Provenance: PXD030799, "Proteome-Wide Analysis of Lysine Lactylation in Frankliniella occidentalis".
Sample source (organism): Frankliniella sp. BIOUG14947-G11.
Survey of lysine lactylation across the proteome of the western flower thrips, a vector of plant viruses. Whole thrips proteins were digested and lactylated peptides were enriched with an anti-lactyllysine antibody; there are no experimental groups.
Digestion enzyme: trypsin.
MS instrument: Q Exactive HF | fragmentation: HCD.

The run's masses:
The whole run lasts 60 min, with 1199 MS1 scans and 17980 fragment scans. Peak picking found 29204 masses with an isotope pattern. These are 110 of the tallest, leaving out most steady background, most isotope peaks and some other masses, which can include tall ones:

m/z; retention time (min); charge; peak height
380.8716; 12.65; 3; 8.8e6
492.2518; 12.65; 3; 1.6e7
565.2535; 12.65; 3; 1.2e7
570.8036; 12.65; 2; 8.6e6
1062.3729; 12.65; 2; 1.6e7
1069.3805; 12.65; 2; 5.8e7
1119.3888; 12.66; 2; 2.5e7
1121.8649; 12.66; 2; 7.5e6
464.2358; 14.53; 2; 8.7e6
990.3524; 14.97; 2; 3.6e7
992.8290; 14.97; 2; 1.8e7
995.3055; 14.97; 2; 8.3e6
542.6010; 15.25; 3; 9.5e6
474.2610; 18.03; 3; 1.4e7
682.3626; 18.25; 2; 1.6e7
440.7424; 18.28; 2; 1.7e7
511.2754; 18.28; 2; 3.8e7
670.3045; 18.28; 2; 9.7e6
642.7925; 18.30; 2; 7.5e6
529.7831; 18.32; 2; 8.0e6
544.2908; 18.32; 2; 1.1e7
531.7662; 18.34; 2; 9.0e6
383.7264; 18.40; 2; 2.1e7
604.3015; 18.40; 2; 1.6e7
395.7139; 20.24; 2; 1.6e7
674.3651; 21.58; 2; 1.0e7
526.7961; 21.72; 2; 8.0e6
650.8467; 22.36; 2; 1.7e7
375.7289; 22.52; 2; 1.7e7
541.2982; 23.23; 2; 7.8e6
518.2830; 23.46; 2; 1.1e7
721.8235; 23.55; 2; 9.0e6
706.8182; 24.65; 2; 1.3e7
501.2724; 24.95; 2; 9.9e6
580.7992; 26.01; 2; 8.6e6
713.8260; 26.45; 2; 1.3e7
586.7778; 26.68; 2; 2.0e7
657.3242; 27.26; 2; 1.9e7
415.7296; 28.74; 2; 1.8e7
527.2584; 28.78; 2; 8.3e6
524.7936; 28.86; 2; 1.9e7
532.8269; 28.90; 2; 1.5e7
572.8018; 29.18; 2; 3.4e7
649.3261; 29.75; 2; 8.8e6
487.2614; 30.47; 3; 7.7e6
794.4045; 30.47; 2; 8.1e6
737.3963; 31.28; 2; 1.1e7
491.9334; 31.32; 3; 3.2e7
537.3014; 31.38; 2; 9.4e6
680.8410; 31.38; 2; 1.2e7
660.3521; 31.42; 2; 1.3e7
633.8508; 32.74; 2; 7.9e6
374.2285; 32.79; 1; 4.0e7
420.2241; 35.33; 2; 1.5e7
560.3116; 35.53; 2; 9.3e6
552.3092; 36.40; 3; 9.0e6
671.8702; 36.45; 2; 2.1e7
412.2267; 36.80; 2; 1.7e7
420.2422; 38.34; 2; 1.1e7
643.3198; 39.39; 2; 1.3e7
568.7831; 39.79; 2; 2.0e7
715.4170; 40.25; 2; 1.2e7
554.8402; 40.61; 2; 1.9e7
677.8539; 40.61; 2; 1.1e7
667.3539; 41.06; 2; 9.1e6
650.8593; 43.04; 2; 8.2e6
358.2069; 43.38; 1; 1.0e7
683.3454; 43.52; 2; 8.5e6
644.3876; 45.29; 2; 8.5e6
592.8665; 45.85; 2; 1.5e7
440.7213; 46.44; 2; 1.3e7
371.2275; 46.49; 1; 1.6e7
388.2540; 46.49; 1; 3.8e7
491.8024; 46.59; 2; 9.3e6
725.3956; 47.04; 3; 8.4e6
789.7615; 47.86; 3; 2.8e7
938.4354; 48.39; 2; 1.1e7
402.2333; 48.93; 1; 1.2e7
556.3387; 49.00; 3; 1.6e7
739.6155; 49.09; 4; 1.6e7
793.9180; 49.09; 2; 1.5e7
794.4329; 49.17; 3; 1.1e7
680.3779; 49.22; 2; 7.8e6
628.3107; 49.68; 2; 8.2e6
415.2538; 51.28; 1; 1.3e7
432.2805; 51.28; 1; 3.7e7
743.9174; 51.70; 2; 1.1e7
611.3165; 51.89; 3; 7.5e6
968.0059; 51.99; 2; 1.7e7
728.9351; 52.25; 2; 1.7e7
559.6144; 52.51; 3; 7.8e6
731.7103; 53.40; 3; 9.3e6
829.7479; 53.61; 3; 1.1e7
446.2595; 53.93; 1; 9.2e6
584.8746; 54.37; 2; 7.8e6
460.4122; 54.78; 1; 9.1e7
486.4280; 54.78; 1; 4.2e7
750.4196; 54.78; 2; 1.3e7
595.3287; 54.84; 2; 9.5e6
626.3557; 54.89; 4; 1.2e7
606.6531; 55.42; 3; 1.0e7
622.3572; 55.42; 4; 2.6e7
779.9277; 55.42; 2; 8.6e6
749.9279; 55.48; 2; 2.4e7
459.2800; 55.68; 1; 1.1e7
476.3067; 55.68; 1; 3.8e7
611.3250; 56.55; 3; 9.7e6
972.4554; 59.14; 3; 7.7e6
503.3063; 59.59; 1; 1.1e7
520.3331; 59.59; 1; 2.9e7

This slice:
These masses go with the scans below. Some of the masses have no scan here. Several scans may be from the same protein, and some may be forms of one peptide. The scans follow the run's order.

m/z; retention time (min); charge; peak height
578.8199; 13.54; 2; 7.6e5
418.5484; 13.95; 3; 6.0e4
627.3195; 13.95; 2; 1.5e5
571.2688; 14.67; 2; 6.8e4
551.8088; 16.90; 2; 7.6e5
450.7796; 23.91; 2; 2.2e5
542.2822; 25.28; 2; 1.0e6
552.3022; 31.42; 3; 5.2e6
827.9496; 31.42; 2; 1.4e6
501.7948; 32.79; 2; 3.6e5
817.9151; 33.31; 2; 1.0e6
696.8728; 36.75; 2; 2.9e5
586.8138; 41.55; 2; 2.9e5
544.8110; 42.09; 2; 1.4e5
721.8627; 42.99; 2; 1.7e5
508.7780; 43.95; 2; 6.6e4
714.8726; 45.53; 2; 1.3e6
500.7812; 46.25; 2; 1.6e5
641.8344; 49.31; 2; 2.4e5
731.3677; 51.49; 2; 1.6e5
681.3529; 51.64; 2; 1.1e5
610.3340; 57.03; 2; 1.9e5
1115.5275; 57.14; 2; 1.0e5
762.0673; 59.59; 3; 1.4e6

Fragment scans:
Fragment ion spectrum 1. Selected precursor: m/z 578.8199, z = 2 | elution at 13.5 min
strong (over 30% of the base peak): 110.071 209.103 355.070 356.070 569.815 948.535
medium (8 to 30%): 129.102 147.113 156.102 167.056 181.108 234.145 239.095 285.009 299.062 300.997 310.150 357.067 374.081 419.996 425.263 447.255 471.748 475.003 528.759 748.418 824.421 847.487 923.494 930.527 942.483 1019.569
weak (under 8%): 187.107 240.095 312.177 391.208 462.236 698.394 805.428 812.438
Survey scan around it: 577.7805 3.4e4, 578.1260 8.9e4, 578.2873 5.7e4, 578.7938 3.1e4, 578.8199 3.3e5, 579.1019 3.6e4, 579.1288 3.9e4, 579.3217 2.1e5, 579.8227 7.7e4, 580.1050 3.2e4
Proposed sequence: HATVTK(+72.02)GGVSK - good, 85%
From: Malate dehydrogenase, cytoplasmic (LOC113214741, A0A6J1TGN1, Frankliniella occidentalis)
Peaks accounted for: [(110.071, "Imm-H"), (129.102, "y(1)-H2O"), (147.113, "y(1)"), (181.108, "a(2)"), (187.107, "internal VS"), (209.103, "b(2)"), (234.145, "y(2)"), (310.150, "b(3)"), (391.208, "b(4)-H2O"), (447.255, "y(5)"), (569.815, "prec-H2O²⁺"), (748.418, "y(7)"), (824.421, "b(8)"), (847.487, "y(8)"), (923.494, "b(9)"), (930.527, "y(9)-H2O"), (948.535, "y(9)"), (1019.569, "y(10)")]

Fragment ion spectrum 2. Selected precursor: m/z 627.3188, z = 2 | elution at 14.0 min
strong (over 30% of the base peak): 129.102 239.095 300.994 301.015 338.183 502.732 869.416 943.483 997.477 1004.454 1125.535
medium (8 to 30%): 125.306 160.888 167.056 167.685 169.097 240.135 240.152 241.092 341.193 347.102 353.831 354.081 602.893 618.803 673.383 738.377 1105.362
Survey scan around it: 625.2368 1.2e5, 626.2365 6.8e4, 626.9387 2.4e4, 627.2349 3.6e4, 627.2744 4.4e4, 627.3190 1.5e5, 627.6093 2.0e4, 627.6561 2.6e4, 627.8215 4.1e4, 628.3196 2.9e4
Proposed sequence: KQQMAK(+72.02)EYR - good, 85%
From: 14-3-3 protein zeta (KUF71_009094, A0AAE1I3W6, Frankliniella fusca)
Peaks accounted for: [(240.135, "b(2)-NH3"), (338.183, "y(2)"), (618.803, "prec-NH3²⁺"), (738.377, "y(5)"), (869.416, "y(6)"), (997.477, "y(7)"), (1125.535, "y(8)")]

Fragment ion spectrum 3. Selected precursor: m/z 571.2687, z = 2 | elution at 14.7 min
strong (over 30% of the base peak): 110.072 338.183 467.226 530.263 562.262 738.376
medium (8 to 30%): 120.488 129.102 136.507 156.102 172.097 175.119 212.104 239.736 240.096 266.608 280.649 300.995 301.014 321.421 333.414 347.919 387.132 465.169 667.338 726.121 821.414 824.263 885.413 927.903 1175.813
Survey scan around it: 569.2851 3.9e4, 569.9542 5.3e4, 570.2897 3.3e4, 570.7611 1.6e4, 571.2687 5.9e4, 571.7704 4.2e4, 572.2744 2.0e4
Proposed sequence: QQM(+15.99)AK(+72.02)EYR - good, 90%
From: 14-3-3 protein zeta (KUF71_009094, A0AAE1I3W6, Frankliniella fusca)
Peaks accounted for: [(175.119, "y(1)"), (240.096, "b(2)-NH3"), (338.183, "y(2)"), (387.132, "b(3)-NH3"), (467.226, "y(3)"), (562.262, "prec-H2O²⁺"), (667.338, "y(4)"), (738.376, "y(5)"), (821.414, "y(6)-CH4SO"), (885.413, "y(6)")]

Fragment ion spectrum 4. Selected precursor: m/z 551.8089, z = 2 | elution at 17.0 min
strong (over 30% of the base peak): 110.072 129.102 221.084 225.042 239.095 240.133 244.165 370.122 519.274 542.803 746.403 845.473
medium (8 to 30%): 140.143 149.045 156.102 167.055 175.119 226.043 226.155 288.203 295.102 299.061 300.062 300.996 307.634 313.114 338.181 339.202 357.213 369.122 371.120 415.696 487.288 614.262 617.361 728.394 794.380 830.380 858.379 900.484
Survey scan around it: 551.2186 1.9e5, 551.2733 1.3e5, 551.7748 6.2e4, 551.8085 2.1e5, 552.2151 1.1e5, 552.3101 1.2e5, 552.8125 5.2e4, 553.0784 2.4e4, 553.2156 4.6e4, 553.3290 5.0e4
Proposed sequence: EKVEK(+72.02)ELR - good, 90%
From: 14-3-3 protein zeta (KUF71_009094, A0AAE1I3W6, Frankliniella fusca)
Peaks accounted for: [(175.119, "y(1)"), (240.133, "b(2)-H2O"), (288.203, "y(2)"), (339.202, "b(3)-H2O"), (357.213, "b(3)"), (487.288, "y(7)²⁺"), (542.803, "prec-H2O²⁺"), (617.361, "y(4)"), (728.394, "y(5)-H2O"), (746.403, "y(5)"), (845.473, "y(6)")]

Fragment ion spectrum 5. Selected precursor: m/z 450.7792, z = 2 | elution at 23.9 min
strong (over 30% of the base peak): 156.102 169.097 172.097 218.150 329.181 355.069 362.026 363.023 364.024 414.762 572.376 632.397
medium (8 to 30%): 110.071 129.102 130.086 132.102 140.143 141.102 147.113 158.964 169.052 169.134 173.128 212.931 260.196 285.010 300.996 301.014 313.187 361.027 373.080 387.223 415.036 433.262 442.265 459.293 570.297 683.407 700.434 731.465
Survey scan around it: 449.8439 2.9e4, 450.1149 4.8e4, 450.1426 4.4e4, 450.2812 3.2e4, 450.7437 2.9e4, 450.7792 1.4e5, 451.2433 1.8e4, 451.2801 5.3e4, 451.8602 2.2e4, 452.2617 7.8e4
Proposed sequence: K(+72.02)QLAQIK - good, 90%
From: vesicle-fusing ATPase (LOC113205725, A0A6J1S871, Frankliniella occidentalis)
Peaks accounted for: [(129.102, "y(1)-H2O"), (130.086, "y(1)-NH3"), (147.113, "y(1)"), (173.128, "a(1)"), (260.196, "y(2)"), (313.187, "internal QLA"), (329.181, "b(2)"), (442.265, "b(3)"), (459.293, "y(4)"), (572.376, "y(5)"), (683.407, "y(6)-NH3"), (700.434, "y(6)")]

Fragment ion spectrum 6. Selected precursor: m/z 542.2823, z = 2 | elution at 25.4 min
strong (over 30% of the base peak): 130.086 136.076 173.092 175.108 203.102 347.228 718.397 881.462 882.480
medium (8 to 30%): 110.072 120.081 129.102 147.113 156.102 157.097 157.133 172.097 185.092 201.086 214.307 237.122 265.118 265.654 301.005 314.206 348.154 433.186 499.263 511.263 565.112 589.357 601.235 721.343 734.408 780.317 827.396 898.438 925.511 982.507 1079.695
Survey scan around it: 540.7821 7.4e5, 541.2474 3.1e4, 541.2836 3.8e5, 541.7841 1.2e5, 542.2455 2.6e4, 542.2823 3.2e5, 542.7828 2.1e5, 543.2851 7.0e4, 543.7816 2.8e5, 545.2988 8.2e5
Proposed sequence: TTYEEIK(+72.02)K - good, 90%
From: Cofilin/actin-depolymerizing factor homolog (LOC113216673, A0A9C6TP80, Frankliniella occidentalis)
Peaks accounted for: [(129.102, "y(1)-H2O"), (130.086, "y(1)-NH3"), (136.076, "Imm-Y"), (147.113, "y(1)"), (175.108, "a(2)"), (185.092, "b(2)-H2O"), (203.102, "b(2)"), (237.122, "internal TY-CO"), (265.118, "internal TY"), (314.206, "internal IK(+72.02)"), (347.228, "y(2)"), (348.154, "b(3)-H2O"), (589.357, "y(4)"), (718.397, "y(5)"), (881.462, "y(6)"), (982.507, "y(7)")]

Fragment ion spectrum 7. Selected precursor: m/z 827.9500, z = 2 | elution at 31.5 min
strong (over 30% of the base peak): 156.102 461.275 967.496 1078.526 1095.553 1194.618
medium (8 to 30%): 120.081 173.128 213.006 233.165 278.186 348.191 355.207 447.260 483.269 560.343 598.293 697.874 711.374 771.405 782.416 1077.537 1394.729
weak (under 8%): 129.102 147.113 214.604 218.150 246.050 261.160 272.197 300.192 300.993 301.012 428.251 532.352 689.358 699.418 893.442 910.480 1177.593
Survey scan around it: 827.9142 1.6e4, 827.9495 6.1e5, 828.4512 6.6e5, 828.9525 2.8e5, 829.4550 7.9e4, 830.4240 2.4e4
Proposed sequence: IFK(+72.02)VQGQALDQHAK - good, 90%
From: Malate dehydrogenase, cytoplasmic (LOC113214741, A0A6J1TGN1, Frankliniella occidentalis)
Peaks accounted for: [(120.081, "Imm-F"), (129.102, "y(1)-H2O"), (147.113, "y(1)"), (218.150, "y(2)"), (233.165, "a(2)"), (261.160, "b(2)"), (272.197, "internal K(+72.02)V-CO"), (300.192, "internal K(+72.02)V"), (348.191, "internal FK(+72.02)"), (355.207, "y(3)"), (428.251, "internal K(+72.02)VQ"), (447.260, "internal FK(+72.02)V"), (461.275, "b(3)"), (483.269, "y(4)"), (532.352, "a(4)"), (560.343, "b(4)"), (598.293, "y(5)"), (689.358, "y(12)-NH3²⁺"), (697.874, "y(12)²⁺"), (711.374, "y(6)"), (771.405, "y(13)²⁺"), (782.416, "y(7)"), (893.442, "y(8)-NH3"), (910.480, "y(8)"), (967.496, "y(9)"), (1077.537, "y(10)-H2O"), (1078.526, "y(10)-NH3"), (1095.553, "y(10)"), (1177.593, "y(11)-NH3"), (1194.618, "y(11)"), (1394.729, "y(12)")]

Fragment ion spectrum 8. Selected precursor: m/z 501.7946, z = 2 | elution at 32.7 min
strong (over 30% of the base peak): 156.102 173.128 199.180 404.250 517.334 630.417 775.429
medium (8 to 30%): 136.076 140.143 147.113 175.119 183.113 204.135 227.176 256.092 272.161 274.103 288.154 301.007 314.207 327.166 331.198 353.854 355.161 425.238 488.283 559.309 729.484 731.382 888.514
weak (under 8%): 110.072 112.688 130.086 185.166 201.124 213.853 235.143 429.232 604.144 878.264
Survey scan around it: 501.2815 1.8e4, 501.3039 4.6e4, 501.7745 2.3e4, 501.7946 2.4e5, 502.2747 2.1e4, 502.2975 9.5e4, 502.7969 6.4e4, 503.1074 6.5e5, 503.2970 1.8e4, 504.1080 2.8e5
Proposed sequence: GDTVLLK(+72.02)GK - good, 90%
From: vesicle-fusing ATPase (LOC113205725, A0A6J1S871, Frankliniella occidentalis)
Peaks accounted for: [(130.086, "y(1)-NH3"), (147.113, "y(1)"), (204.135, "y(2)"), (256.092, "b(3)-H2O"), (274.103, "b(3)"), (314.207, "internal TVL"), (355.161, "b(4)-H2O"), (404.250, "y(3)"), (429.232, "internal DTVL"), (517.334, "y(4)"), (630.417, "y(5)"), (729.484, "y(6)")]

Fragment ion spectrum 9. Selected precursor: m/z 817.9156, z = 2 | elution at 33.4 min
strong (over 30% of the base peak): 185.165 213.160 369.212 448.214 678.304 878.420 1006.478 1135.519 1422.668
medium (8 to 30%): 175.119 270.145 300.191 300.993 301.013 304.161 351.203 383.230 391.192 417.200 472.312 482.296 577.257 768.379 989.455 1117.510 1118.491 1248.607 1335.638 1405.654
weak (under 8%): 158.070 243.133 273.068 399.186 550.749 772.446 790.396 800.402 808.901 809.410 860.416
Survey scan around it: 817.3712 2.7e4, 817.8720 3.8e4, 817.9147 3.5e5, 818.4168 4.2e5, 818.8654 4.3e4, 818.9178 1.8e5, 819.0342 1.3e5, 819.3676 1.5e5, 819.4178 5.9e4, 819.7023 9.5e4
Proposed sequence: VISSIEQK(+72.02)TEGSER - good, 90%
From: 14-3-3 protein zeta (KUF71_009094, A0AAE1I3W6, Frankliniella fusca)
Peaks accounted for: [(175.119, "y(1)"), (185.165, "a(2)"), (213.160, "b(2)"), (243.133, "internal IE"), (300.191, "b(3)"), (304.161, "y(2)"), (369.212, "b(4)-H2O"), (391.192, "y(3)"), (417.200, "internal SSIE"), (448.214, "y(4)"), (482.296, "b(5)-H2O"), (577.257, "y(5)"), (678.304, "y(6)"), (768.379, "y(13)²⁺"), (808.901, "prec-H2O²⁺"), (809.410, "prec-H2O²⁺ isotope"), (860.416, "y(7)-H2O"), (878.420, "y(7)"), (989.455, "y(8)-NH3"), (1006.478, "y(8)"), (1117.510, "y(9)-H2O"), (1118.491, "y(9)-NH3"), (1135.519, "y(9)"), (1248.607, "y(10)"), (1335.638, "y(11)"), (1405.654, "y(12)-NH3"), (1422.668, "y(12)")]

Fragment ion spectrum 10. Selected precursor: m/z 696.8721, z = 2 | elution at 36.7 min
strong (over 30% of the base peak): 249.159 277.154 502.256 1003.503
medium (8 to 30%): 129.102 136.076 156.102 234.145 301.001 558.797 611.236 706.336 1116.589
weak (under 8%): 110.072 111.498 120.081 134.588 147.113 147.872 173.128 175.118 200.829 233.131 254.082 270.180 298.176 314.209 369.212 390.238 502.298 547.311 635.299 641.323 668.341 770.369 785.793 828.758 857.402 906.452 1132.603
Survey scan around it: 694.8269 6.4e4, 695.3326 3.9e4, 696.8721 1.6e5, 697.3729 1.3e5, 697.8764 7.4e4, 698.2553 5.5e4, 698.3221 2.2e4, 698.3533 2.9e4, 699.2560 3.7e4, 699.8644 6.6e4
Proposed sequence: YLIPK(+72.02)ASNAESK - good, 90%
From: 14-3-3 protein zeta (KUF71_009094, A0AAE1I3W6, Frankliniella fusca)
Peaks accounted for: [(129.102, "y(1)-H2O"), (136.076, "Imm-Y"), (147.113, "y(1)"), (234.145, "y(2)"), (249.159, "a(2)"), (270.180, "internal PK(+72.02)-CO"), (277.154, "b(2)"), (298.176, "internal PK(+72.02)"), (369.212, "internal PK(+72.02)A"), (390.238, "b(3)"), (502.256, "y(9)²⁺"), (558.797, "y(10)²⁺"), (635.299, "y(6)"), (641.323, "internal PK(+72.02)ASNA"), (706.336, "y(7)"), (906.452, "y(8)"), (1003.503, "y(9)"), (1116.589, "y(10)")]

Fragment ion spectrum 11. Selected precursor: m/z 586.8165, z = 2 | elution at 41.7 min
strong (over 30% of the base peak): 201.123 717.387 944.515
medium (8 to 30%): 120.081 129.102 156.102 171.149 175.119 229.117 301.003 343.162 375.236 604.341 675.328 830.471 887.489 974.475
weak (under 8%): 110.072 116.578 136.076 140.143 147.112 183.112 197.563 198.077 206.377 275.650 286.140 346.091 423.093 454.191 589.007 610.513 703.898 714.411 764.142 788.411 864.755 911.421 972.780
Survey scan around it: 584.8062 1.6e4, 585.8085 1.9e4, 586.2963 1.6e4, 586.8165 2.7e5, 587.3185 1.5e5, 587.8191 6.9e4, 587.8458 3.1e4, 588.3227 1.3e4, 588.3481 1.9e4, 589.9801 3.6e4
Proposed sequence: DIGGLENVK(+72.02)R - good, 90%
From: vesicle-fusing ATPase (LOC113205725, A0A6J1S871, Frankliniella occidentalis)
Peaks accounted for: [(175.119, "y(1)"), (201.123, "a(2)"), (229.117, "b(2)"), (286.140, "b(3)"), (343.162, "b(4)"), (375.236, "y(2)"), (717.387, "y(5)"), (830.471, "y(6)"), (887.489, "y(7)"), (944.515, "y(8)")]

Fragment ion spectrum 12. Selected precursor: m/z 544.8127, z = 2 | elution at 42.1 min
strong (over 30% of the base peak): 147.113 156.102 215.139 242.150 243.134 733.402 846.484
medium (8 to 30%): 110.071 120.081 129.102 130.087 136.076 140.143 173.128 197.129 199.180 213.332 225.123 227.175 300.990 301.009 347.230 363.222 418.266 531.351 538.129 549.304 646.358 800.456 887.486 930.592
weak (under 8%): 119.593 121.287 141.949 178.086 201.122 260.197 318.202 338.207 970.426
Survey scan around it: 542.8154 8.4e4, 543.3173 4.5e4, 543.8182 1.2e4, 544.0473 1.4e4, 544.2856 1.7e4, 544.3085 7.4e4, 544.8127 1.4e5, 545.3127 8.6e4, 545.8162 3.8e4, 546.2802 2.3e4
Proposed sequence: ELISDLAK(+72.02)K - good, 90%
From: Innexin (LOC113208877, A0A6J1SMB9, Frankliniella occidentalis)
Peaks accounted for: [(129.102, "y(1)-H2O"), (130.087, "y(1)-NH3"), (147.113, "y(1)"), (173.128, "internal IS-CO"), (199.180, "internal LI-CO"), (201.122, "internal IS"), (215.139, "a(2)"), (225.123, "b(2)-H2O"), (227.175, "internal LI"), (243.134, "b(2)"), (338.207, "b(3)-H2O"), (347.230, "y(2)"), (418.266, "y(3)"), (531.351, "y(4)"), (733.402, "y(6)"), (846.484, "y(7)")]

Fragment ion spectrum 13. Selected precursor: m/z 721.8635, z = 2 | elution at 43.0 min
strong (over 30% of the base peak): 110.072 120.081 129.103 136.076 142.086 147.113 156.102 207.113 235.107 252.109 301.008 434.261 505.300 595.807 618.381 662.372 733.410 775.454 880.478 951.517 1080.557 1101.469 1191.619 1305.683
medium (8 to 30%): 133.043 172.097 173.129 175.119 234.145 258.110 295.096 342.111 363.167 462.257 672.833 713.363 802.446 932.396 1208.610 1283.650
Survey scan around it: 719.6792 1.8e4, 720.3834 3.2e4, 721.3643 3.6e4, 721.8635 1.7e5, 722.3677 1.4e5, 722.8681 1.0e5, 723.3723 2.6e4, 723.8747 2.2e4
Proposed sequence: AYQEAFDIAK(+72.02)SK - good, 90%
From: 14-3-3 protein zeta (KUF71_009094, A0AAE1I3W6, Frankliniella fusca)
Peaks accounted for: [(120.081, "Imm-F"), (129.103, "y(1)-H2O"), (136.076, "Imm-Y"), (147.113, "y(1)"), (207.113, "a(2)"), (234.145, "y(2)"), (235.107, "b(2)"), (258.110, "internal QE"), (363.167, "b(3)"), (434.261, "y(3)"), (505.300, "y(4)"), (595.807, "y(10)-H2O²⁺"), (618.381, "y(5)"), (733.410, "y(6)"), (880.478, "y(7)"), (951.517, "y(8)"), (1080.557, "y(9)"), (1208.610, "y(10)")]

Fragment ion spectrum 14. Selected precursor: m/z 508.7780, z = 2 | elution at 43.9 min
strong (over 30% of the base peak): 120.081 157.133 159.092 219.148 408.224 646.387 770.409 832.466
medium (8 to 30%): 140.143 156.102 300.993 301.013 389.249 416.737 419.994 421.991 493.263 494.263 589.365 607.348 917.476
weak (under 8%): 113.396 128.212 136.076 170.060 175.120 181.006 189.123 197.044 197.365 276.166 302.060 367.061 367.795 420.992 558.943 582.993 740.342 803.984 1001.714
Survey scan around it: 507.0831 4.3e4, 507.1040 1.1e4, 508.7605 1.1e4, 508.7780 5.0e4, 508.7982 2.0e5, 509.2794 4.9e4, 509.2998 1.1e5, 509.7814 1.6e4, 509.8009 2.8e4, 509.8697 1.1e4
Proposed sequence: VFYLKM(+15.99)K(+72.02) - tentative, 55%; or VFYLK(+72.02)M(+15.99)K - speculative, 15%
Localization is not certain.
From: 14-3-3 protein zeta (KUF71_009094, A0AAE1I3W6, Frankliniella fusca), if the peptide is right
Peaks accounted for (top candidate): [(120.081, "Imm-F"), (136.076, "Imm-Y"), (219.148, "a(2)"), (494.263, "y(3)"), (607.348, "y(4)"), (770.409, "y(5)"), (917.476, "y(6)")]

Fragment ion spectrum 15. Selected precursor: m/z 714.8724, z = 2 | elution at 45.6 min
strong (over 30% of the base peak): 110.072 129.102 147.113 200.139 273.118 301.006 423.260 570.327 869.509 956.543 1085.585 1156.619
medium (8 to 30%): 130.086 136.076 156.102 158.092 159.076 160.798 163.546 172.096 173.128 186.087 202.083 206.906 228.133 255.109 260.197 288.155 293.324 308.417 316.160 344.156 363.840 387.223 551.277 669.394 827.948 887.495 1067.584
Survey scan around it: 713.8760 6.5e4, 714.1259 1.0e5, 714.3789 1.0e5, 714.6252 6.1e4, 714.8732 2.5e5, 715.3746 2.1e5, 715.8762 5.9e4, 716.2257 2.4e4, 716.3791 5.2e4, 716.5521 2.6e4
Proposed sequence: ASNAESK(+72.02)VFYLK - good, 90%
From: 14-3-3 protein zeta (KUF71_009094, A0AAE1I3W6, Frankliniella fusca)
Peaks accounted for: [(129.102, "y(1)-H2O"), (130.086, "y(1)-NH3"), (136.076, "Imm-Y"), (147.113, "y(1)"), (158.092, "internal NA-CO"), (159.076, "b(2)"), (186.087, "internal NA"), (202.083, "internal SN"), (255.109, "b(3)-H2O"), (260.197, "y(2)"), (273.118, "b(3)"), (288.155, "internal SK(+72.02)"), (316.160, "a(4)"), (344.156, "b(4)"), (387.223, "internal SK(+72.02)V"), (423.260, "y(3)"), (570.327, "y(4)"), (669.394, "y(5)"), (869.509, "y(6)"), (956.543, "y(7)"), (1067.584, "y(8)-H2O"), (1085.585, "y(8)"), (1156.619, "y(9)")]

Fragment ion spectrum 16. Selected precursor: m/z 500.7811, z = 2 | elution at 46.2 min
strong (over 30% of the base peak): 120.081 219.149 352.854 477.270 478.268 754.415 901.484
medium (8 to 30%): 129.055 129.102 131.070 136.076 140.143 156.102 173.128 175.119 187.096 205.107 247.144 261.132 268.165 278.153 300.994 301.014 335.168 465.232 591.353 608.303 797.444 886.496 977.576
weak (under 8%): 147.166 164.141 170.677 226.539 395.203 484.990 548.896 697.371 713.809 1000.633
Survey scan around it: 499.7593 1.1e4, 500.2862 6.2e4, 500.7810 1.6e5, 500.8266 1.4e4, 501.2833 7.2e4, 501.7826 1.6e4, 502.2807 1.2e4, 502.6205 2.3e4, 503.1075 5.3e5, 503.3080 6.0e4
Proposed sequence: VFYLK(+72.02)MK - good, 90%
From: 14-3-3 protein zeta (KUF71_009094, A0AAE1I3W6, Frankliniella fusca)
Peaks accounted for: [(120.081, "Imm-F"), (129.102, "y(1)-H2O"), (136.076, "Imm-Y"), (219.149, "a(2)"), (247.144, "b(2)"), (278.153, "y(2)"), (477.270, "internal YLK(+72.02)"), (478.268, "y(3)"), (591.353, "y(4)"), (754.415, "y(5)"), (901.484, "y(6)")]

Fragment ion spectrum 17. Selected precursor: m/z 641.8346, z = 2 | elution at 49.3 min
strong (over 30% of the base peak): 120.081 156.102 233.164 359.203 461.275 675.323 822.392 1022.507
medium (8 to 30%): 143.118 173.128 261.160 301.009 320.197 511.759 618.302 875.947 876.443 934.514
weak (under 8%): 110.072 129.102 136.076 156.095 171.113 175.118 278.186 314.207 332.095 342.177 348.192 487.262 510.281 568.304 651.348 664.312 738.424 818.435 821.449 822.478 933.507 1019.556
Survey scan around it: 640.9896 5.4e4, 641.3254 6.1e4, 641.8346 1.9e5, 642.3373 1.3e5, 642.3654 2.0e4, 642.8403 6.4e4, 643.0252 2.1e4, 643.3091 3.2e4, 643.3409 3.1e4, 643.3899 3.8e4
Proposed sequence: FLK(+72.02)FGMQPSR - good, 90%
From: vesicle-fusing ATPase (LOC113205725, A0A6J1S871, Frankliniella occidentalis)
Peaks accounted for: [(120.081, "Imm-F"), (175.118, "y(1)"), (233.164, "a(2)"), (261.160, "b(2)"), (314.207, "internal LK(+72.02)"), (320.197, "internal K(+72.02)F-CO"), (342.177, "y(3)-NH3"), (348.192, "internal K(+72.02)F"), (359.203, "y(3)"), (461.275, "b(3)"), (487.262, "y(4)"), (511.759, "y(8)²⁺"), (568.304, "y(9)²⁺"), (618.302, "y(5)"), (675.323, "y(6)"), (822.392, "y(7)"), (1022.507, "y(8)")]

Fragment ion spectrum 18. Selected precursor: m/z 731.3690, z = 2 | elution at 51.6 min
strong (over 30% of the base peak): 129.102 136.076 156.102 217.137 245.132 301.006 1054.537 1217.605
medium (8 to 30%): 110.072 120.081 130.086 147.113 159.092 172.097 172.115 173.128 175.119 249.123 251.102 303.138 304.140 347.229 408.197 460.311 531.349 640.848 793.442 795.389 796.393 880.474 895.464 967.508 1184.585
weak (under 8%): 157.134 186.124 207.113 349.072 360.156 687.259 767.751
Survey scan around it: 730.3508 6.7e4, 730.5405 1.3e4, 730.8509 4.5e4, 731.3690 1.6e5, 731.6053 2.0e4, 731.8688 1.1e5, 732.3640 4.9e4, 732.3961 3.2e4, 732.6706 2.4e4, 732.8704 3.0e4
Proposed sequence: MLYSSSFDALK(+72.02)K - good, 90%
From: Cofilin/actin-depolymerizing factor homolog (LOC113216673, A0A9C6TP80, Frankliniella occidentalis)
Peaks accounted for: [(120.081, "Imm-F"), (129.102, "y(1)-H2O"), (130.086, "y(1)-NH3"), (136.076, "Imm-Y"), (147.113, "y(1)"), (217.137, "a(2)"), (245.132, "b(2)"), (251.102, "internal YS"), (347.229, "y(2)"), (408.197, "b(3)"), (460.311, "y(3)"), (531.349, "y(4)"), (793.442, "y(6)"), (880.474, "y(7)"), (967.508, "y(8)"), (1054.537, "y(9)"), (1217.605, "y(10)")]

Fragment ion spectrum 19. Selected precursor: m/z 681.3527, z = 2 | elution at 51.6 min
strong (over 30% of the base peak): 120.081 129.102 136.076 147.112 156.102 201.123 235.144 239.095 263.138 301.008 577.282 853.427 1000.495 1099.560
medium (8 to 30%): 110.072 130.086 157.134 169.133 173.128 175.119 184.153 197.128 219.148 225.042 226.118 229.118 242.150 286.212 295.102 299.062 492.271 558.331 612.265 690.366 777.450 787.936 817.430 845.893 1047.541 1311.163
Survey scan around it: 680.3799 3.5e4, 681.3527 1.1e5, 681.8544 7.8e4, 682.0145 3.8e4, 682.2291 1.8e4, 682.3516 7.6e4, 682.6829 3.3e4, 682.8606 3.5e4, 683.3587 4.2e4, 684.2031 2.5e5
Proposed sequence: YVVFYIK(+58.01)DEK - fair, 70%
From: Cofilin/actin-depolymerizing factor homolog (LOC113216673, A0A9C6TP80, Frankliniella occidentalis), if the peptide is right
Peaks accounted for: [(120.081, "Imm-F"), (129.102, "y(1)-H2O"), (130.086, "y(1)-NH3"), (136.076, "Imm-Y"), (147.112, "y(1)"), (235.144, "a(2)"), (263.138, "b(2)"), (577.282, "y(4)"), (690.366, "y(5)"), (853.427, "y(6)"), (1000.495, "y(7)"), (1099.560, "y(8)")]

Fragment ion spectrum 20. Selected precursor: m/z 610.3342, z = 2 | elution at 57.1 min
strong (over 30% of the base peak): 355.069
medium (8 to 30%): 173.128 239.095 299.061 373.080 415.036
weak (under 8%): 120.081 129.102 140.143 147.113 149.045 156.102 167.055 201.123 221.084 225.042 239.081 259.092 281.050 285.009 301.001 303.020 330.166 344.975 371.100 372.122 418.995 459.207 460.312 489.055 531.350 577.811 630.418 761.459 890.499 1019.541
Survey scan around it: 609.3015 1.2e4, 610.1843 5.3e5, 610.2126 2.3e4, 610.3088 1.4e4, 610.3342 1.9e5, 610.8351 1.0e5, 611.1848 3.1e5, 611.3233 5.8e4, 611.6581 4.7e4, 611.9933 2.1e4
Proposed sequence: ISEEMAVK(+72.02)LK - fair, 75%
From: Uncharacterized protein LOC113212550 (LOC113212550, A0A6J1T1G3, Frankliniella occidentalis), if the peptide is right
Peaks accounted for: [(129.102, "y(1)-H2O"), (147.113, "y(1)"), (173.128, "a(2)"), (201.123, "b(2)"), (330.166, "b(3)"), (459.207, "b(4)"), (460.312, "y(3)"), (630.418, "y(5)"), (761.459, "y(6)"), (890.499, "y(7)"), (1019.541, "y(8)")]

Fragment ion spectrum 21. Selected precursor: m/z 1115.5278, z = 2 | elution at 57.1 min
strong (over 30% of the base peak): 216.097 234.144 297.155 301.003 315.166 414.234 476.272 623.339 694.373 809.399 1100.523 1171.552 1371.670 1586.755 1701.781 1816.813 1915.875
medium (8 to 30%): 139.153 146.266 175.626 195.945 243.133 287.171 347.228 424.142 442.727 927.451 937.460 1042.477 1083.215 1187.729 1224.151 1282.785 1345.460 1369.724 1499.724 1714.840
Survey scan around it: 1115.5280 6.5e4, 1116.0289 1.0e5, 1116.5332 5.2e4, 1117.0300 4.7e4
Proposed sequence: NTVVDDSQK(+72.02)AYQDAFEISK - good, 90%
From: 14-3-3 protein zeta (KUF71_009094, A0AAE1I3W6, Frankliniella fusca)
Peaks accounted for: [(216.097, "b(2)"), (234.144, "y(2)"), (243.133, "internal EI"), (287.171, "a(3)"), (297.155, "b(3)-H2O"), (315.166, "b(3)"), (347.228, "y(3)"), (414.234, "b(4)"), (476.272, "y(4)"), (623.339, "y(5)"), (694.373, "y(6)"), (809.399, "y(7)"), (937.460, "y(8)"), (1042.477, "b(18)²⁺"), (1100.523, "y(9)"), (1171.552, "y(10)"), (1371.670, "y(11)"), (1499.724, "y(12)"), (1586.755, "y(13)"), (1701.781, "y(14)"), (1816.813, "y(15)"), (1915.875, "y(16)")]

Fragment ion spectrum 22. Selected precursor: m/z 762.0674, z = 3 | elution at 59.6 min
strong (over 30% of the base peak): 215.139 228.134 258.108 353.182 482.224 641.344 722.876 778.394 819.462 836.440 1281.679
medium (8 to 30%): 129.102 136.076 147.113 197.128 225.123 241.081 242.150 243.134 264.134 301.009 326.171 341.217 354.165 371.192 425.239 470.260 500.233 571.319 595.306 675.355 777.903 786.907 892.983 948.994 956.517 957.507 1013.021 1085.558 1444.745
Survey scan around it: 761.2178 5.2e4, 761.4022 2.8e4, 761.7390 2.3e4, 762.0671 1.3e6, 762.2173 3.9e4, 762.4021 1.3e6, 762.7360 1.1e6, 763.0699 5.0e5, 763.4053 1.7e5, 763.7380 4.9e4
Proposed sequence: ELQELVQYPVEHPDK(+72.02)FLK - good, 85%
From: vesicle-fusing ATPase (LOC113205725, A0A6J1S871, Frankliniella occidentalis)
Peaks accounted for: [(129.102, "y(1)-H2O"), (136.076, "Imm-Y"), (147.113, "y(1)"), (197.128, "internal PV"), (215.139, "a(2)"), (225.123, "b(2)-H2O"), (228.134, "internal VQ"), (242.150, "internal LQ"), (243.134, "b(2)"), (258.108, "internal QE"), (326.171, "internal PVE"), (341.217, "internal LVQ"), (353.182, "b(3)-H2O"), (354.165, "b(3)-NH3"), (371.192, "b(3)"), (470.260, "internal QELV"), (482.224, "b(4)-H2O"), (500.233, "b(4)"), (595.306, "b(5)-H2O"), (641.344, "y(10)²⁺"), (722.876, "y(11)²⁺"), (777.903, "y(12)-H2O²⁺"), (778.394, "y(12)-NH3²⁺"), (786.907, "y(12)²⁺"), (819.462, "y(6)"), (836.440, "y(13)²⁺"), (892.983, "y(14)²⁺"), (948.994, "y(15)-NH3²⁺"), (956.517, "y(7)"), (957.507, "y(15)²⁺"), (1085.558, "y(8)"), (1281.679, "y(10)"), (1444.745, "y(11)")]

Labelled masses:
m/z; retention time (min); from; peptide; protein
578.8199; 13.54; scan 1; HATVTK(+72.02)GGVSK; Malate dehydrogenase, cytoplasmic (A0A6J1TGN1)
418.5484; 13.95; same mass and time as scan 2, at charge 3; KQQMAK(+72.02)EYR; 14-3-3 protein zeta (A0AAE1I3W6)
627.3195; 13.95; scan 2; KQQMAK(+72.02)EYR; 14-3-3 protein zeta (A0AAE1I3W6)
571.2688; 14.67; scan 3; QQM(+15.99)AK(+72.02)EYR; 14-3-3 protein zeta (A0AAE1I3W6)
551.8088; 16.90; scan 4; EKVEK(+72.02)ELR; 14-3-3 protein zeta (A0AAE1I3W6)
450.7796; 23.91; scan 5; K(+72.02)QLAQIK; vesicle-fusing ATPase (A0A6J1S871)
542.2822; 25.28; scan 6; TTYEEIK(+72.02)K; Cofilin/actin-depolymerizing factor homolog (A0A9C6TP80)
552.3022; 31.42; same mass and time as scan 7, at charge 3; IFK(+72.02)VQGQALDQHAK; Malate dehydrogenase, cytoplasmic (A0A6J1TGN1)
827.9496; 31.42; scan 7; IFK(+72.02)VQGQALDQHAK; Malate dehydrogenase, cytoplasmic (A0A6J1TGN1)
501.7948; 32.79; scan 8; GDTVLLK(+72.02)GK; vesicle-fusing ATPase (A0A6J1S871)
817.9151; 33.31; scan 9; VISSIEQK(+72.02)TEGSER; 14-3-3 protein zeta (A0AAE1I3W6)
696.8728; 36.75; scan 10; YLIPK(+72.02)ASNAESK; 14-3-3 protein zeta (A0AAE1I3W6)
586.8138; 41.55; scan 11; DIGGLENVK(+72.02)R; vesicle-fusing ATPase (A0A6J1S871)
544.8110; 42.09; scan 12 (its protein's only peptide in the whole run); ELISDLAK(+72.02)K; Innexin (A0A6J1SMB9) (rests on one peptide)
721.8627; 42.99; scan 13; AYQEAFDIAK(+72.02)SK; 14-3-3 protein zeta (A0AAE1I3W6)
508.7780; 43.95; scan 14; VFYLKM(+15.99)K(+72.02) (uncertain); 14-3-3 protein zeta (A0AAE1I3W6), if the peptide is right
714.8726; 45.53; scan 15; ASNAESK(+72.02)VFYLK; 14-3-3 protein zeta (A0AAE1I3W6)
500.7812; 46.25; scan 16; VFYLK(+72.02)MK; 14-3-3 protein zeta (A0AAE1I3W6)
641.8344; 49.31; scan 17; FLK(+72.02)FGMQPSR; vesicle-fusing ATPase (A0A6J1S871)
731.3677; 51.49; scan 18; MLYSSSFDALK(+72.02)K; Cofilin/actin-depolymerizing factor homolog (A0A9C6TP80)
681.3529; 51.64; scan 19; YVVFYIK(+58.01)DEK (uncertain); Cofilin/actin-depolymerizing factor homolog (A0A9C6TP80), if the peptide is right
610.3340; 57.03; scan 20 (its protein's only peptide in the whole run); ISEEMAVK(+72.02)LK (uncertain); Uncharacterized protein LOC113212550 (A0A6J1T1G3), if the peptide is right (rests on one peptide)
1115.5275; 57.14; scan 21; NTVVDDSQK(+72.02)AYQDAFEISK; 14-3-3 protein zeta (A0AAE1I3W6)
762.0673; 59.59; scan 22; ELQELVQYPVEHPDK(+72.02)FLK; vesicle-fusing ATPase (A0A6J1S871)

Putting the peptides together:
- Scans 1 and 7: 2 peptides of Malate dehydrogenase, cytoplasmic (LOC113214741, A0A6J1TGN1, Frankliniella occidentalis). These scans cover residues 183-196 and 272-282 of its 407 residues.
- Scans 2, 3, 4, 9, 10, 13, 15, 16 and 21: 9 peptides of 14-3-3 protein zeta (KUF71_009094, A0AAE1I3W6, Frankliniella fusca). These scans cover residues 63-93, 106-124, 141-159 and 206-217 of its 303 residues. Scan 14 may belong here too.
- Scans 5, 8, 11, 17 and 22: 5 peptides of vesicle-fusing ATPase (LOC113205725, A0A6J1S871, Frankliniella occidentalis). These scans cover residues 52-60, 209-215 and 476-510 of its 804 residues.
- Scans 6 and 18: 2 peptides of Cofilin/actin-depolymerizing factor homolog (LOC113216673, A0A9C6TP80, Frankliniella occidentalis). These scans cover residues 13-20 and 105-116 of its 148 residues. Scan 19 may belong here too.